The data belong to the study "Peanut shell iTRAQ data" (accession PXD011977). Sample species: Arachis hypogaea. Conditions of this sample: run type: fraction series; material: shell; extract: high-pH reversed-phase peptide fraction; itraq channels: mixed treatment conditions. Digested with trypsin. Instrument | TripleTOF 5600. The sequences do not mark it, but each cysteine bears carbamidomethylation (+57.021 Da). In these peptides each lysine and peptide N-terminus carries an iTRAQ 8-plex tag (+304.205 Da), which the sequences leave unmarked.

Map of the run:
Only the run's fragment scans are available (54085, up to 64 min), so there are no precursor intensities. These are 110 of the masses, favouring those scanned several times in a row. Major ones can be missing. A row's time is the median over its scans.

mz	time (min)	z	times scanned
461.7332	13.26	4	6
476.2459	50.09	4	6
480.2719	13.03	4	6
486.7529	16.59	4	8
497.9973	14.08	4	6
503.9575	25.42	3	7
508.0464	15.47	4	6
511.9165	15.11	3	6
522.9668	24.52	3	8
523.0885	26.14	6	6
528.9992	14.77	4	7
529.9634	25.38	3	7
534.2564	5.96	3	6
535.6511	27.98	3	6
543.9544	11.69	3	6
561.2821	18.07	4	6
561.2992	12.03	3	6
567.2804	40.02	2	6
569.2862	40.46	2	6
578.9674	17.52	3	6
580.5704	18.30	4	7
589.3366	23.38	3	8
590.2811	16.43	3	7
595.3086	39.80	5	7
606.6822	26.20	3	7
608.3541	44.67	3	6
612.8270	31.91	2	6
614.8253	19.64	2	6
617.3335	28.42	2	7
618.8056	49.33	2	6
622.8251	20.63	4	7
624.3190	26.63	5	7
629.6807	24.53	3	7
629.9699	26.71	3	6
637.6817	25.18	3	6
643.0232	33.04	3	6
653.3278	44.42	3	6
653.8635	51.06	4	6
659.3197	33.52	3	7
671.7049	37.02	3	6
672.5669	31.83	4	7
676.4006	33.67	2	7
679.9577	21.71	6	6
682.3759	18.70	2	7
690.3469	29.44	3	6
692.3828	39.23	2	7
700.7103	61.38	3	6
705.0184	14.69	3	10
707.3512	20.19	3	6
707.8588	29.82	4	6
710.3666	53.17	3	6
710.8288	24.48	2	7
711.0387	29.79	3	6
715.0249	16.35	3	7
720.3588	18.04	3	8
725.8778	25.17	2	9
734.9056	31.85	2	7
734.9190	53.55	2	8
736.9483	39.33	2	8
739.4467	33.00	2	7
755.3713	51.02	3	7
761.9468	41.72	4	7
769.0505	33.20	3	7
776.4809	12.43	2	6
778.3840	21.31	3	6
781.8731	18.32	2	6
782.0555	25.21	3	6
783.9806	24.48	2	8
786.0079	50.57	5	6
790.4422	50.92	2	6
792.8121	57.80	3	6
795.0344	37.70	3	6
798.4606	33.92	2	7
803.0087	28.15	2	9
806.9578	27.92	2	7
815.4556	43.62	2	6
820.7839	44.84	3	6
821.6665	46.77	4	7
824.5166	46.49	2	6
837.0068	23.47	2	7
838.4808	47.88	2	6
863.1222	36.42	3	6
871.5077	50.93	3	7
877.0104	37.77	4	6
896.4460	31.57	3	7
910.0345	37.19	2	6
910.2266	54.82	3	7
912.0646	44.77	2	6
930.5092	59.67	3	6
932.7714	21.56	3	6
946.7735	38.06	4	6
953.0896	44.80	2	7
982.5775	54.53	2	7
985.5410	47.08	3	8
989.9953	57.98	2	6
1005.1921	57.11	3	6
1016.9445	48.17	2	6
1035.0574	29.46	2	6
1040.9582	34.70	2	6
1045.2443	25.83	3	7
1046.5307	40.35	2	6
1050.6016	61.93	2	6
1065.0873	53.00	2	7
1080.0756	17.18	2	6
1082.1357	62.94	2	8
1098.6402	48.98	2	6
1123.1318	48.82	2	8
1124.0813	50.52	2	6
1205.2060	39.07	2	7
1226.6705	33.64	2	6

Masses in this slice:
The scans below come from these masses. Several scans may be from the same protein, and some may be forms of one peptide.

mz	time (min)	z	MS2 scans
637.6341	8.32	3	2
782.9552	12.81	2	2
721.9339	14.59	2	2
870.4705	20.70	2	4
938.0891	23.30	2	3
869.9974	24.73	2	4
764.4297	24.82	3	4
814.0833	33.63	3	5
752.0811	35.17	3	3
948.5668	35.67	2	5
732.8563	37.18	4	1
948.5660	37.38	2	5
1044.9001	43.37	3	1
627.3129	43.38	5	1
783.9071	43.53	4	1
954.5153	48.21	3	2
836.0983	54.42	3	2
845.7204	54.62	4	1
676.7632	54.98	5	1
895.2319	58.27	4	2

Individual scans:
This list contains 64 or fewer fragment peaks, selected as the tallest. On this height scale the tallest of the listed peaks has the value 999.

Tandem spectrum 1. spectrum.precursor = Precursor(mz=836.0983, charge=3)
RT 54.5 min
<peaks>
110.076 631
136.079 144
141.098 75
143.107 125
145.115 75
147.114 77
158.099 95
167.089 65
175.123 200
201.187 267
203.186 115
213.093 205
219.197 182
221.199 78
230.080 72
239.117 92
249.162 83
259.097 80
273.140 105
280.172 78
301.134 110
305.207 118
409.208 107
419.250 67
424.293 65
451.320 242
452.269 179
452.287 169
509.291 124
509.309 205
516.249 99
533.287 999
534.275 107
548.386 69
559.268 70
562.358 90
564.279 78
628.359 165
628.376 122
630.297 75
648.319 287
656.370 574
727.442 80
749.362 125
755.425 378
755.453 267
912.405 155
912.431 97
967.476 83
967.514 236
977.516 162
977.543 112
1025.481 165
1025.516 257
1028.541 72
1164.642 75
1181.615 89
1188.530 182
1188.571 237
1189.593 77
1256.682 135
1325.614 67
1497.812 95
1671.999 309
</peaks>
Proposed sequence: FGFVPDLTHYLYTN(deam)NMLR (weak); FGFVPDLTHYLYTNN(deam)MLR (weak)
Ion assignments, assuming the first:
136.08,imm. Y
175.12,y1
419.25,y3
424.29,a1
452.29,b1
509.31,b2
533.29,y4
564.28,int PDLTH
628.38,a3
648.32,y5
656.37,b3
749.36,y6
755.45,b4
912.43,y7
967.51,b6
1025.52,y8
1188.57,y9
1325.61,y10

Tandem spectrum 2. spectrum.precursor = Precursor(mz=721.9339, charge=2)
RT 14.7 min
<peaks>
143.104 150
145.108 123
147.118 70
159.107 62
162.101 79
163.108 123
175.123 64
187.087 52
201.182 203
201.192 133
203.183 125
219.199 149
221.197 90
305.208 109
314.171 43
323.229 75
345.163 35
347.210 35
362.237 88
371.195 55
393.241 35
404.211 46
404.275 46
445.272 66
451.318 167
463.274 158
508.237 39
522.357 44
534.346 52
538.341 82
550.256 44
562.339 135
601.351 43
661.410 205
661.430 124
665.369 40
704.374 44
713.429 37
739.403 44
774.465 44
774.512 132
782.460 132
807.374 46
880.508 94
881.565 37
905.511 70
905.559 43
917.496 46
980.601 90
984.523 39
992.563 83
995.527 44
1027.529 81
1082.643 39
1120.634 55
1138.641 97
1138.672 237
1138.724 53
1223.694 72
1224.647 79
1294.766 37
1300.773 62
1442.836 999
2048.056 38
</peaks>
Proposed sequence: GTVVLMSK (very strong)
Ion assignments:
305.21,intact tag
362.24,b1
445.27,b2-18
451.32,y1
463.27,b2
534.35,a3
538.34,y2
562.34,b3
661.41,b4
713.43,precursor-17(2+)
774.51,b5
782.46,y4
905.56,b6
980.60,y6
992.56,b7

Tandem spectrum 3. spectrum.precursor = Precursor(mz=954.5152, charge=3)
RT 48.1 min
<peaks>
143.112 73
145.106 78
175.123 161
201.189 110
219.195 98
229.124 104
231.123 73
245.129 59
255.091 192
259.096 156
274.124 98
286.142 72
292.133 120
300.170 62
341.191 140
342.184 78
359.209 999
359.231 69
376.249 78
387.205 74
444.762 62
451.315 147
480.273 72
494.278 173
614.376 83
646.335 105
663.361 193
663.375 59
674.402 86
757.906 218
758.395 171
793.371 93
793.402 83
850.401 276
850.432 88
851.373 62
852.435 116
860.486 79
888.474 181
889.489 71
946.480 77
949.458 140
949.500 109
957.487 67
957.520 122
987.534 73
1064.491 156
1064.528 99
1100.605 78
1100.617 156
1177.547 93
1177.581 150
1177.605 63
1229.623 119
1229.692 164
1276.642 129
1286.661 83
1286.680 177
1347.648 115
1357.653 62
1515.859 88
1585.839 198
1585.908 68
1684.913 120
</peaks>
Proposed sequence: SRDPQVLEGLDAVLDVGGVYDPSR (very strong)
Ion assignments:
341.19,y3-18
359.21,y3
494.28,b6(2+)
646.34,b3-17
663.38,b3
757.91,b11(2+)
793.37,y7
850.40,y8
860.49,a5
888.47,b5
949.46,y9
987.53,b6
1064.49,y10
1100.62,b7
1177.58,y11
1229.69,b8
1276.64,y12
1286.68,b9
1585.84,b12
1684.91,b13

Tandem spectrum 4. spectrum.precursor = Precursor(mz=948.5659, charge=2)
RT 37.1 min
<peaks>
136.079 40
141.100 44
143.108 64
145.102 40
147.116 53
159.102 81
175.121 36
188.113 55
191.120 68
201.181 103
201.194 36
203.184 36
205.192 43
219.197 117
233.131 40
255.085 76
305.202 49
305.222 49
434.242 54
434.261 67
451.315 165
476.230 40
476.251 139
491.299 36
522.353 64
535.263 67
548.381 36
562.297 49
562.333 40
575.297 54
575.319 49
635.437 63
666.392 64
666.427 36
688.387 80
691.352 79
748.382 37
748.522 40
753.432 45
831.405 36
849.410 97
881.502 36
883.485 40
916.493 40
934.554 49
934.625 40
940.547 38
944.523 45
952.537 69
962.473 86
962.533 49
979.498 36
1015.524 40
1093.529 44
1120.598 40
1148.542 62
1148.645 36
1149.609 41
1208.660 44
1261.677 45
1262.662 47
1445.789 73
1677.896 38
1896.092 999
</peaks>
Proposed sequence: EGAEGTIWLLAK (very strong)
Ion assignments:
434.26,b1
451.32,y1
522.35,y2
635.44,y3
691.35,b4
748.38,b5
748.52,y4
831.41,b6-18
849.41,b6
1261.68,b9
1445.79,b11
1896.09,precursor

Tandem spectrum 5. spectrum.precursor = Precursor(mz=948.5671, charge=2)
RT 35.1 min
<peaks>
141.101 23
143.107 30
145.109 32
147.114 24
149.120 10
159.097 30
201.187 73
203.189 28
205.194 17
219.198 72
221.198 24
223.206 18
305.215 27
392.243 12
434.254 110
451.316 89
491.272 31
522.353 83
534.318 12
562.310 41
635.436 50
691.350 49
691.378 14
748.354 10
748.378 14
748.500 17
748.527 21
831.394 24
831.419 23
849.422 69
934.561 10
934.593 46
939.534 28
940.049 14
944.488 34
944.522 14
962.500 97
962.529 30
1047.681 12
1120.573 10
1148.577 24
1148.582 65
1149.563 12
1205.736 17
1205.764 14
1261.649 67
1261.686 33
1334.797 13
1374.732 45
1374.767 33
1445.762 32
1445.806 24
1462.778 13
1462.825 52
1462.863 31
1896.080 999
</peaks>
Same precursor as scan 4, but 2 min earlier. Shared peaks include scan 4's b5, b6, b9, b11, y1, y2, y3 and y4.
Proposed sequence: EGAEGTIWLLAK (very strong)
Ion assignments:
434.25,b1
451.32,y1
491.27,b2
522.35,y2
534.32,a3
562.31,b3
635.44,y3
691.35,b4
748.38,b5
748.53,y4
831.42,b6-18
849.42,b6
934.59,y5
939.53,precursor-18(2+)
940.05,precursor-17(2+)
944.49,b7-18
962.50,b7
1047.68,y6
1148.58,b8
1205.76,y8
1261.69,b9
1334.80,y9
1374.77,b10
1445.81,b11
1462.86,y11

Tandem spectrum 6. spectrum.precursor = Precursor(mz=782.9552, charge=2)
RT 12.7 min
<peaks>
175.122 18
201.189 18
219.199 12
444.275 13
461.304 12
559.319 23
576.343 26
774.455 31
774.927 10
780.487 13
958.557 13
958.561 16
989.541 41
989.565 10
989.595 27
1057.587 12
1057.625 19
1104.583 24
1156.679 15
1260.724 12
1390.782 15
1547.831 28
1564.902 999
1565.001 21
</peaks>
Proposed sequence: RDPTLAVVAYR (strong)
Ion assignments:
175.12,y1
444.28,b5(2+)
559.32,b2-17
576.34,b2
774.46,b4
958.56,b6
989.57,y9
1057.63,b7
1104.58,y10
1156.68,b8
1390.78,b10
1564.90,precursor

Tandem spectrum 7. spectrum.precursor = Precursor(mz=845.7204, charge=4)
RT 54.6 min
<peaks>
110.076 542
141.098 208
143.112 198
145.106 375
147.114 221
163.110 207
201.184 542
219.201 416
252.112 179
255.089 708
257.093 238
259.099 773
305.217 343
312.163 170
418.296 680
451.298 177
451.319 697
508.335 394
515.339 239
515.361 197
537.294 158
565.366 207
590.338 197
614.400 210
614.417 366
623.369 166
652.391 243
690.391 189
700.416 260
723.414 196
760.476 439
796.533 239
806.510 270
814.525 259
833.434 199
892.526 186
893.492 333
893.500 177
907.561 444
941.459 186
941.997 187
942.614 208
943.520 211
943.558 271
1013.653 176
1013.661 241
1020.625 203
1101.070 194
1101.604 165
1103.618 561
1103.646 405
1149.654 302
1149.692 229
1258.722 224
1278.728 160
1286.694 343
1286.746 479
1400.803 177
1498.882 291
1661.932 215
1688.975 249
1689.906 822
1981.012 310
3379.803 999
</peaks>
Proposed sequence: LLTQFLEHLVSEGSQDVHVHNALGK (very strong)
Ion assignments:
418.30,b1
451.32,y1
508.34,y2
590.34,y8(2+)
614.42,b3-18
700.42,b9(2+)
760.48,b4
806.51,y5
907.56,b5
943.56,y6
1020.63,b6
1101.07,b17(2+)
1149.69,b7
1286.75,b8
1498.88,b10
1981.01,y16

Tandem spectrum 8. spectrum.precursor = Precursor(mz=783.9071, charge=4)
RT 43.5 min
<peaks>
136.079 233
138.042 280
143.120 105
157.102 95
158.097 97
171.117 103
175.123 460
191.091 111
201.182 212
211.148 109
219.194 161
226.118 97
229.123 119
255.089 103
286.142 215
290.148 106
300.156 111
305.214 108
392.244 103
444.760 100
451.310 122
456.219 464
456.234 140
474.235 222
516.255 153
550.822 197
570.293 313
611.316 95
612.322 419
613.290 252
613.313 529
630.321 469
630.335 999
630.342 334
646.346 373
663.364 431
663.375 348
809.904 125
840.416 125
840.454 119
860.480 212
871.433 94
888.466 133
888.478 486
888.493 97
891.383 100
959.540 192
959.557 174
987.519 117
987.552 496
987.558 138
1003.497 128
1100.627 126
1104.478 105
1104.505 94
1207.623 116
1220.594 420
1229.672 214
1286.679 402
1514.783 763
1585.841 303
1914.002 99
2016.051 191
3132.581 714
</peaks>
Compared with scan 3, the neutral mass is about 271.08 Da heavier. Shared peaks include that scan's b3, b5, b6, b7, b8, b9 and b12.
Proposed sequence: SRDPQVLEGLDAVLDVGGVYDPSRDR (strong)
Ion assignments:
226.12,int PQ
290.15,y2
300.16,int LEG
392.24,b1
456.22,int DPSR
516.26,y4-17
550.82,b7(2+)
612.32,y5-18
613.31,y5-17
630.34,y5
646.35,b3-17
663.38,b3
809.90,y15(2+)
860.48,a5
888.48,b5
891.38,y7-17
959.56,a6
987.55,b6
1100.63,b7
1104.51,y10-17
1220.59,y11
1229.67,b8
1286.68,b9
1514.78,b11
1585.84,b12

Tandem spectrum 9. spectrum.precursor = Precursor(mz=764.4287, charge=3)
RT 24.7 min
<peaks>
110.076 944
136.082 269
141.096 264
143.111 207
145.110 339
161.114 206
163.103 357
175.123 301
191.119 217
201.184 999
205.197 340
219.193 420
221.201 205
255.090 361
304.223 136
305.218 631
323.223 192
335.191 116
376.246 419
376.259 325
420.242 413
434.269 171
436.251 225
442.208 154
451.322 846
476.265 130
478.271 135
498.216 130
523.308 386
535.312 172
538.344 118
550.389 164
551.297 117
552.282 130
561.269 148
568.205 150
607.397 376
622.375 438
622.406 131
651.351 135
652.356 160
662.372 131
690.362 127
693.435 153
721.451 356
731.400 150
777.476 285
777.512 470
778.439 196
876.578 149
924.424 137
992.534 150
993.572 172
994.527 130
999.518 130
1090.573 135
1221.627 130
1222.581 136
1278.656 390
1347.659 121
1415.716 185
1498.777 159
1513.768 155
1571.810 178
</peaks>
Proposed sequence: AFVVVGDNN(deam)GHVGLGVK (strong); AFVVVGDN(deam)NGHVGLGVK (very weak)
Ion assignments, assuming the first:
376.25,b1
451.32,y1
523.31,b2
550.39,y2
607.40,y3
622.38,b3
721.45,b4
777.51,y5
876.58,y6
1221.63,b9
1278.66,b10
1415.72,b11
1571.81,b13

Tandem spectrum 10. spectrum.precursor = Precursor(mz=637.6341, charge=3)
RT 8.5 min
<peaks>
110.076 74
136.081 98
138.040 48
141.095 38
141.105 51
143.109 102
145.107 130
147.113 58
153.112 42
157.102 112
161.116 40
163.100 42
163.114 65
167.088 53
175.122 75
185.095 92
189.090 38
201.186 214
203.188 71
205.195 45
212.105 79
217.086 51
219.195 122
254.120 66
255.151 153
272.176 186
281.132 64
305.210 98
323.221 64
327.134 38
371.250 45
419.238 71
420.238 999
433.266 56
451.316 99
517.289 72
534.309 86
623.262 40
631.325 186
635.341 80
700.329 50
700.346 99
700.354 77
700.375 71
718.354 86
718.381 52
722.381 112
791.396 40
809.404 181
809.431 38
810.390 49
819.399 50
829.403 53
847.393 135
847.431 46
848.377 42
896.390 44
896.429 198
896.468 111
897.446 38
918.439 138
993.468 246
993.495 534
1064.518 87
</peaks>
Proposed sequence: DPNSEAPSSSTYVPR (very strong)
Ion assignments:
175.12,y1
272.18,y2
305.21,intact tag
420.24,b1
517.29,b2
534.31,y4
623.26,int PSSSTY
631.33,b3
635.34,y5
700.35,b4-18
718.38,b4
722.38,y6
791.40,y7-18
809.40,y7
829.40,b5-18
847.39,b5
896.43,y8
918.44,b6
993.50,y9
1064.52,y10

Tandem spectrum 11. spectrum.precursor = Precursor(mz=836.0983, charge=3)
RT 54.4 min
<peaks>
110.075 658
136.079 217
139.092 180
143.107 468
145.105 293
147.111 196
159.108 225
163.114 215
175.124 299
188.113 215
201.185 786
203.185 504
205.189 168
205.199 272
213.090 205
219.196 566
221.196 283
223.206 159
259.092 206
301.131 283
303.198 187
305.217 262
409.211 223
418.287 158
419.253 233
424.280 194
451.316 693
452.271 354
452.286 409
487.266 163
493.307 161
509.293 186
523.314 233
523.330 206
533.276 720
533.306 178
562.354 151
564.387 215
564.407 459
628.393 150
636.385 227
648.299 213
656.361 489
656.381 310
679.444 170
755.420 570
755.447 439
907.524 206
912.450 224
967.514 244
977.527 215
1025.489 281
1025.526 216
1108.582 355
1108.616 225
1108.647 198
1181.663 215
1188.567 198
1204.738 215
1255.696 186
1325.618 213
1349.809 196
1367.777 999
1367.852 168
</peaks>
Proposed sequence: FGFVPDLTHYLYTN(deam)NMLR (strong)
Ion assignments:
424.28,a1
452.29,b1
509.29,b2
533.28,y4
656.36,b3
755.45,b4
967.51,b6
1025.53,y8
1181.66,b8
1188.57,y9
1325.62,y10

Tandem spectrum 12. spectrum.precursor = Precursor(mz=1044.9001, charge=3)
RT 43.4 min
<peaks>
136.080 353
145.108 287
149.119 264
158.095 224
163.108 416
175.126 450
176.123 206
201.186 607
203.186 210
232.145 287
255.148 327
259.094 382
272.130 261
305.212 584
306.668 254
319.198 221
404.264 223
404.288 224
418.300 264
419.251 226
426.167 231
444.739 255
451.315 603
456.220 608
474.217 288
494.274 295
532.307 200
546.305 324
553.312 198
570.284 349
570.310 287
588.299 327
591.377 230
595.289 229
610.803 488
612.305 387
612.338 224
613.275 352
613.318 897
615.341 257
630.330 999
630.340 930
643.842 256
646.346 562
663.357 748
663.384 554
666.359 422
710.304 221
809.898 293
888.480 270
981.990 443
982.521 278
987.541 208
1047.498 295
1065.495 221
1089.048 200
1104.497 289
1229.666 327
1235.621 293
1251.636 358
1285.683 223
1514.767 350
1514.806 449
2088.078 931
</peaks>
Same neutral mass as scan 8, at another charge and at about the same time. Shared peaks include scan 8's b3, b5, b6, b8, b11, y5 and y15(2+).
Proposed sequence: SRDPQVLEGLDAVLDVGGVYDPSRDR (strong)
Ion assignments:
158.10,y1-17
272.13,y2-18
305.21,intact tag
306.67,y5-18(2+)
444.74,b5(2+)
494.27,b6(2+)
610.80,y11(2+)
612.31,y5-18
615.34,b8(2+)
630.33,y5
643.84,b9(2+)
646.35,b3-17
663.38,b3
809.90,y15(2+)
888.48,b5
987.54,b6
1047.50,y9-17
1104.50,y10-17
1229.67,b8
1235.62,y23(2+)
1514.81,b11

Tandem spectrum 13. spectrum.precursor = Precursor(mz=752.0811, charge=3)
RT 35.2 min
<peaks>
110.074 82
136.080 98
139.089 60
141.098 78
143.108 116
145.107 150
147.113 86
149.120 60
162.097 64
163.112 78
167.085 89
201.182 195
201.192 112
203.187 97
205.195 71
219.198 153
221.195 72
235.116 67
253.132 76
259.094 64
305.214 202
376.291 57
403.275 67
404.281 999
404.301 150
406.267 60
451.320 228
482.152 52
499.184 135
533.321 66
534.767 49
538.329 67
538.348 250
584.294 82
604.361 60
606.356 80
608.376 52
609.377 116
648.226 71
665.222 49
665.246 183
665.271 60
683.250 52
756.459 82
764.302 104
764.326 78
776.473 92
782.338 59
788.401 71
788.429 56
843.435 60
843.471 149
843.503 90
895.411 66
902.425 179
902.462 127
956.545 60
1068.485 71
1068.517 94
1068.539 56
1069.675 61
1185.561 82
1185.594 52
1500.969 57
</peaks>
Proposed sequence: VPGN(deam)DNPSVLISFASK (moderate); VPGNDN(deam)PSVLISFASK (very weak)
Ion assignments, assuming the first:
305.21,intact tag
376.29,a1
404.28,b1
451.32,y1
538.35,y2
609.38,y3
756.46,y4
788.40,b5
843.50,y5
902.46,b6
1068.52,b8-18
1069.68,y7
1185.59,b9

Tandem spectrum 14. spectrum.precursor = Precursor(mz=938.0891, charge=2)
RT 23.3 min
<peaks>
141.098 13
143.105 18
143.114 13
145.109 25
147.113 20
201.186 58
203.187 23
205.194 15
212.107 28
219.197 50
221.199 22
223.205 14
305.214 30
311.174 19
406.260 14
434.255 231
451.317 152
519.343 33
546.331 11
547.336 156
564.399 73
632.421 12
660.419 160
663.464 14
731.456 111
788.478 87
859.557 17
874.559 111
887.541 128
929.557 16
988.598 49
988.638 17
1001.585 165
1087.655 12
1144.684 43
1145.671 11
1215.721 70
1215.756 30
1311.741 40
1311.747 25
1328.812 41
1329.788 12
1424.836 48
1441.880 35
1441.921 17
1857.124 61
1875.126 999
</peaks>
Proposed sequence: EIIAGVNPNVIK (very strong)
Ion assignments:
406.26,a1
434.26,b1
451.32,y1
519.34,a2
547.34,b2
564.40,y2
632.42,a3
660.42,b3
663.46,y3
731.46,b4
788.48,b5
874.56,y5
887.54,b6
929.56,precursor-17(2+)
988.60,y6
1001.59,b7
1087.66,y7
1144.68,y8
1215.72,y9
1311.75,b10
1328.81,y10
1424.84,b11
1441.88,y11

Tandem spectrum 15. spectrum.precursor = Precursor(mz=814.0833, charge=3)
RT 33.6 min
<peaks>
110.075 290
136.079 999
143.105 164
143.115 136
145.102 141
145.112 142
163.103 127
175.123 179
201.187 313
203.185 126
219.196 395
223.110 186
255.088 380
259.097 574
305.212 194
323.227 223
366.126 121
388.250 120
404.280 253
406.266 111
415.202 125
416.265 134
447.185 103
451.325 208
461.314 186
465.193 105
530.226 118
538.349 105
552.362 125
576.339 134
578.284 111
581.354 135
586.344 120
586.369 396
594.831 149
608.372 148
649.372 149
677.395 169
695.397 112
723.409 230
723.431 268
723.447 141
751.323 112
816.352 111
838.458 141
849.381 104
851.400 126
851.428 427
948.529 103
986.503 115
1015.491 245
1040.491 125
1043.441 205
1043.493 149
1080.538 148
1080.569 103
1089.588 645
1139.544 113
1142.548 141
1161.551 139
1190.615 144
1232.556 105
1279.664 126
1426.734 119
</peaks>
Proposed sequence: TSGVSDYFAQDELHGLALGR (strong)
Ion assignments:
305.21,intact tag
406.27,b1
416.27,y4
586.37,y6
649.37,b4
723.43,y7
851.43,b6
948.53,y9-17
1080.57,y10
1161.55,b8
1190.62,y11-18
1279.66,y12
1426.73,y13

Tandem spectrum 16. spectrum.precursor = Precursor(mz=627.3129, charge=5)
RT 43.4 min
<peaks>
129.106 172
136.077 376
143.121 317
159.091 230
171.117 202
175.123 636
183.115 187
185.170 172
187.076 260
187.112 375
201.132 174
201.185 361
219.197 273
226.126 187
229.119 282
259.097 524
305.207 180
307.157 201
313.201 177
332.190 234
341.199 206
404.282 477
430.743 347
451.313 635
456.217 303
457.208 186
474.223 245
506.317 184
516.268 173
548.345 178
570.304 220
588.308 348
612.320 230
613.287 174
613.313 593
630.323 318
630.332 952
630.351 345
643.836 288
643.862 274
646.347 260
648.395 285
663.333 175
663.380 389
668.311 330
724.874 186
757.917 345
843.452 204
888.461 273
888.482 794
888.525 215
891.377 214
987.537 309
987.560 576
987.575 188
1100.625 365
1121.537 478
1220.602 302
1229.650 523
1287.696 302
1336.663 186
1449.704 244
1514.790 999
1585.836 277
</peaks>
Same neutral mass as scan 8, in a different charge state and at about the same time. The peaks in common include scan 8's b3, b5, b6, b7, b11, b12, y5 and y11.
Proposed sequence: SRDPQVLEGLDAVLDVGGVYDPSRDR (very strong)
Ion assignments:
136.08,imm. Y
229.12,int LD
307.16,y5-17(2+)
332.19,b3(2+)
456.22,int DPSR
548.35,b2
612.32,y5-18
613.31,y5-17
630.33,y5
643.86,b9(2+)
646.35,b3-17
663.38,b3
668.31,y12(2+)
724.87,y13(2+)
757.92,b11(2+)
888.48,b5
987.56,b6
1100.63,b7
1121.54,y10
1220.60,y11
1514.79,b11
1585.84,b12

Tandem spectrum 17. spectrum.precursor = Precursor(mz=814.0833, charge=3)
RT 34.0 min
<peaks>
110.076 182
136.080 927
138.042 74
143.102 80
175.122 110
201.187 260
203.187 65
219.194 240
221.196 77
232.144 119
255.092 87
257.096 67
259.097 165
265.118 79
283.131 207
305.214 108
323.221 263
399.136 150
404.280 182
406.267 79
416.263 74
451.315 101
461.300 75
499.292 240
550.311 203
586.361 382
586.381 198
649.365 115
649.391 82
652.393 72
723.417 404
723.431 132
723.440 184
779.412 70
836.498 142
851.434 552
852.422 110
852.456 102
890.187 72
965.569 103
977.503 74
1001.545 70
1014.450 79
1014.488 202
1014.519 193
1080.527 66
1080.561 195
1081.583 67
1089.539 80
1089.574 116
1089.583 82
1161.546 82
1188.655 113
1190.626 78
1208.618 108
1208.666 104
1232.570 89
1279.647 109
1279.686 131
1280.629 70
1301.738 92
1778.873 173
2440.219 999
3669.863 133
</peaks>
The same precursor as scan 15 and at about the same time. Recurring here: that scan's b1, b6, y4, y6, y7, y10 and y12.
Proposed sequence: TSGVSDYFAQDELHGLALGR (very strong)
Ion assignments:
175.12,y1
232.14,y2
305.21,intact tag
406.27,b1
416.26,y4
550.31,b3
586.36,y6
649.39,b4
723.43,y7
836.50,y8
851.43,b6
965.57,y9
1014.52,b7
1080.56,y10
1190.63,y11-18
1208.62,y11
1279.69,y12

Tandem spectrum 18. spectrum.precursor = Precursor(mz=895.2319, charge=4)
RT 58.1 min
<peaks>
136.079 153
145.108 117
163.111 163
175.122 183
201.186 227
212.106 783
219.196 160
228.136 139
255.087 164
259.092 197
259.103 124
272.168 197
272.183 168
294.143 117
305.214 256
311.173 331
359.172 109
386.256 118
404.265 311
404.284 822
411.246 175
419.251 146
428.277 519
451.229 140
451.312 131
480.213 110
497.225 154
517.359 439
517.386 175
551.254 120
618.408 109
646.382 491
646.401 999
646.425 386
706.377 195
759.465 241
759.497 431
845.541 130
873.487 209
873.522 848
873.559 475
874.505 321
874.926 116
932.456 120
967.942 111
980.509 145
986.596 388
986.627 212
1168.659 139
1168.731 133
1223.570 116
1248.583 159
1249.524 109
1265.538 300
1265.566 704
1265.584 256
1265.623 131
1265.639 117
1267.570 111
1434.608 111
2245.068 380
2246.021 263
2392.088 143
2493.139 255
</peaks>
Proposed sequence: VLEINLVTFPNVADAILAN(deam)GMFSHYDRPR (strong)
Ion assignments:
175.12,y1
272.17,y2
305.21,intact tag
311.17,int PNV
359.17,int FPN
404.28,b1
411.25,y3-17
428.28,y3
517.36,b2
618.41,a3
646.40,b3
706.38,y5
759.50,b4
845.54,a5
873.52,b5
874.93,y15(2+)
932.46,y16(2+)
986.63,b6
1168.73,b8-18
1265.58,y10
1434.61,y12-17
2245.07,y20

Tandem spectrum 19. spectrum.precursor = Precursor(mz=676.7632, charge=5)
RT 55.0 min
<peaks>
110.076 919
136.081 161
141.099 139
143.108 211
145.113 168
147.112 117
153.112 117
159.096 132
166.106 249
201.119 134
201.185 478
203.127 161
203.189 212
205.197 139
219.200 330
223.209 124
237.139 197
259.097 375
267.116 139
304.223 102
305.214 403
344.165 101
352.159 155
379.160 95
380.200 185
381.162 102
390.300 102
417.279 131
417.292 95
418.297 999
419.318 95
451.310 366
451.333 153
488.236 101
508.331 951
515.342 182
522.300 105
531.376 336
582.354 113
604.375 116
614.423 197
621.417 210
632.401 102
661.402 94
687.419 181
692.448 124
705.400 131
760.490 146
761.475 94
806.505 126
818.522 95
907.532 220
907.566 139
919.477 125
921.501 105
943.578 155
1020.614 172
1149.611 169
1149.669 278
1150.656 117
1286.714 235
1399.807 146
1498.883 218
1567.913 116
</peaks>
The same neutral mass as scan 7, at another charge and at about the same time. Recurring here: scan 7's b5, b6, b7, b10, y1, y2, y5 and y6.
Proposed sequence: LLTQFLEHLVSEGSQDVHVHNALGK (very strong)
Ion assignments:
352.16,int DVH
390.30,a1
418.30,b1
451.31,y1
488.24,int HVHN
508.33,y2
531.38,b2
614.42,b3-18
621.42,y3
692.45,y4
760.49,b4
806.51,y5
907.57,b5
921.50,b14-17(2+)
943.58,y6
1020.61,b6
1149.67,b7
1286.71,b8
1399.81,b9
1498.88,b10
1567.91,b11-18

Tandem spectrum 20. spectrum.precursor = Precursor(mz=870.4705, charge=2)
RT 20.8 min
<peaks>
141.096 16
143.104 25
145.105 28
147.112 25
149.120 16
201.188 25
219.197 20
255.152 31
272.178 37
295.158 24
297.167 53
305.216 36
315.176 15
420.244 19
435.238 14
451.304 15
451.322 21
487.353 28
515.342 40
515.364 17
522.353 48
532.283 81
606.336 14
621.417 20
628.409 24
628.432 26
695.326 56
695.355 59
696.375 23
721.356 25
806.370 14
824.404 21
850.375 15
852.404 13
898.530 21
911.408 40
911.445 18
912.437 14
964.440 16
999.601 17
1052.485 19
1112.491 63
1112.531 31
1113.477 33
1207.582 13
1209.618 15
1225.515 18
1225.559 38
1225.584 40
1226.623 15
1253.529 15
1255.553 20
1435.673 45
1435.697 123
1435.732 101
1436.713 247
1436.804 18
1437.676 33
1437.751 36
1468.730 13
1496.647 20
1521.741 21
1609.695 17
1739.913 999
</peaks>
Proposed sequence: PILGGSSEYPYPR (very strong)
Ion assignments:
435.24,y3
487.35,a2
515.34,b2
532.28,y4
628.43,b3
695.36,y5
806.37,y6-18
824.40,y6
898.53,b7-18
911.41,y7
1112.49,y10
1207.58,y11-18
1225.58,y11
1739.91,precursor

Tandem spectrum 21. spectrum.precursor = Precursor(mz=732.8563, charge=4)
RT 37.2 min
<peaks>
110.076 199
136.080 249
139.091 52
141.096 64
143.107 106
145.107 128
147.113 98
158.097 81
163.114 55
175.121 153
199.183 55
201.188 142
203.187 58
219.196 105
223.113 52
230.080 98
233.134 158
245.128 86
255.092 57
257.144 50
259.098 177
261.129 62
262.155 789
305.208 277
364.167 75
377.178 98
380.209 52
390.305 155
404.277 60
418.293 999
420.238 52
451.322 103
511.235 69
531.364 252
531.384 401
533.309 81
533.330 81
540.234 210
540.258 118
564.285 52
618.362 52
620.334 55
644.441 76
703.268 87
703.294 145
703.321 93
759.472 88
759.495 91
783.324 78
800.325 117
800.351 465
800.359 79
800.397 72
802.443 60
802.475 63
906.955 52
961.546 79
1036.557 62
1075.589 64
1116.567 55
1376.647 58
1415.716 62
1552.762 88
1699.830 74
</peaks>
Proposed sequence: IIIDSN(deam)NNPEHFLTTNPYYDSR (strong); IIIDSNN(deam)NPEHFLTTNPYYDSR (very weak)
Ion assignments, assuming the first:
175.12,y1
245.13,y2-17
262.16,y2
377.18,y3
390.31,a1
418.29,b1
531.38,b2
540.23,y4
703.29,y5
759.50,b4
783.32,y6-17
800.36,y6
961.55,b6
1075.59,b7
1376.65,y11
1415.72,b10
1552.76,b11
1699.83,b12

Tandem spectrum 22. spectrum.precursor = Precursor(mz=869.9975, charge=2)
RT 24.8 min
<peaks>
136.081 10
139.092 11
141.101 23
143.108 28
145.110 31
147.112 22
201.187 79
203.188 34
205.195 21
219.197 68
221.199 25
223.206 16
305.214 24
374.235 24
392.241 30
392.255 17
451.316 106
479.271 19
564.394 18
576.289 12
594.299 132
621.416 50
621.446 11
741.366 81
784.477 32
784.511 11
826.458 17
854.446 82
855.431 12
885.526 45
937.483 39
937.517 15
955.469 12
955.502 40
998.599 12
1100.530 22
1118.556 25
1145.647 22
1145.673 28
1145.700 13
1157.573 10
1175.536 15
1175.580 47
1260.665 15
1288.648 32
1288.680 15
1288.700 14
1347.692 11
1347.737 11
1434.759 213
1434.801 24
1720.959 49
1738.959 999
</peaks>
Proposed sequence: SSDFLTYGIK (very strong)
Ion assignments:
392.24,b1
451.32,y1
479.27,b2
564.39,y2
576.29,b3-18
594.30,b3
621.42,y3
741.37,b4
784.48,y4
826.46,a5
854.45,b5
885.53,y5
937.48,b6-18
955.50,b6
998.60,y6
1100.53,b7-18
1118.56,b7
1145.67,y7
1157.57,b8-18
1175.58,b8
1260.67,a9
1288.68,b9
1347.74,y9
1738.96,precursor

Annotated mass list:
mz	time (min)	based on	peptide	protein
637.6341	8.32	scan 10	DPNSEAPSSSTYVPR	Lipoxygenase (A0A6B9V5K7)
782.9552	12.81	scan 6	RDPTLAVVAYR	Clathrin heavy chain (A0A445C5B9)
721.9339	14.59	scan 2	GTVVLMSK	Lipoxygenase (A0A6B9V5K7)
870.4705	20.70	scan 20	PILGGSSEYPYPR	Lipoxygenase (A0A6B9V5K7)
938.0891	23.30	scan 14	EIIAGVNPNVIK	a variant or close relative of Lipoxygenase (A0A6B9V5K7)
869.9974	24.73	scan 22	SSDFLTYGIK	Lipoxygenase (A0A6B9V5K7)
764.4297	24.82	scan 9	AFVVVGDNN(deam)GHVGLGVK (site uncertain)	a variant or close relative of Small ribosomal subunit protein uS5 (A0A445E7V8)
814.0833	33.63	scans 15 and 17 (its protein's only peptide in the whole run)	TSGVSDYFAQDELHGLALGR	methylcrotonoyl-CoA carboxylase (A0A444X3D6) (rests on one peptide)
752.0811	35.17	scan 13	VPGN(deam)DNPSVLISFASK (site uncertain)	Clathrin heavy chain (A0A445C5B9)
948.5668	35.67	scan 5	EGAEGTIWLLAK	Lipoxygenase (A0A6B9V5K7)
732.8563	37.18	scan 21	IIIDSN(deam)NNPEHFLTTNPYYDSR (site uncertain)	Clathrin heavy chain (A0A445C5B9)
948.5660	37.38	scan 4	EGAEGTIWLLAK	Lipoxygenase (A0A6B9V5K7)
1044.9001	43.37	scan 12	SRDPQVLEGLDAVLDVGGVYDPSRDR	Uncharacterized protein (A0A445B100)
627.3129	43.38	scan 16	SRDPQVLEGLDAVLDVGGVYDPSRDR	Uncharacterized protein (A0A445B100)
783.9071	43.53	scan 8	SRDPQVLEGLDAVLDVGGVYDPSRDR	Uncharacterized protein (A0A445B100)
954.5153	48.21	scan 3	SRDPQVLEGLDAVLDVGGVYDPSR	Uncharacterized protein (A0A445B100)
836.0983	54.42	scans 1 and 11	FGFVPDLTHYLYTN(deam)NMLR	Clathrin heavy chain (A0A445C5B9)
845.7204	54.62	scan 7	LLTQFLEHLVSEGSQDVHVHNALGK	Clathrin heavy chain (A0A445C5B9)
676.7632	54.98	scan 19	LLTQFLEHLVSEGSQDVHVHNALGK	Clathrin heavy chain (A0A445C5B9)
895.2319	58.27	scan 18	VLEINLVTFPNVADAILAN(deam)GMFSHYDRPR	Clathrin heavy chain (A0A445C5B9)

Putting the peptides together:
- Scans 1, 6, 7, 11, 13, 18, 19 and 21: 6 peptides of Clathrin heavy chain (Ahy_A07g031850, A0A445C5B9). These scans cover residues 216-231, 598-626, 795-812, 871-917 and 926-936 of its 1708 residues.
- Scans 2, 4, 5, 10, 14, 20 and 22: 6 peptides of Lipoxygenase (DS421_19g647410, A0A6B9V5K7) or of its close relatives.
- Scans 3, 8, 12 and 16: 2 peptides of Uncharacterized protein (Ahy_A10g046936, A0A445B100). These scans cover residues 85-110 of its 373 residues.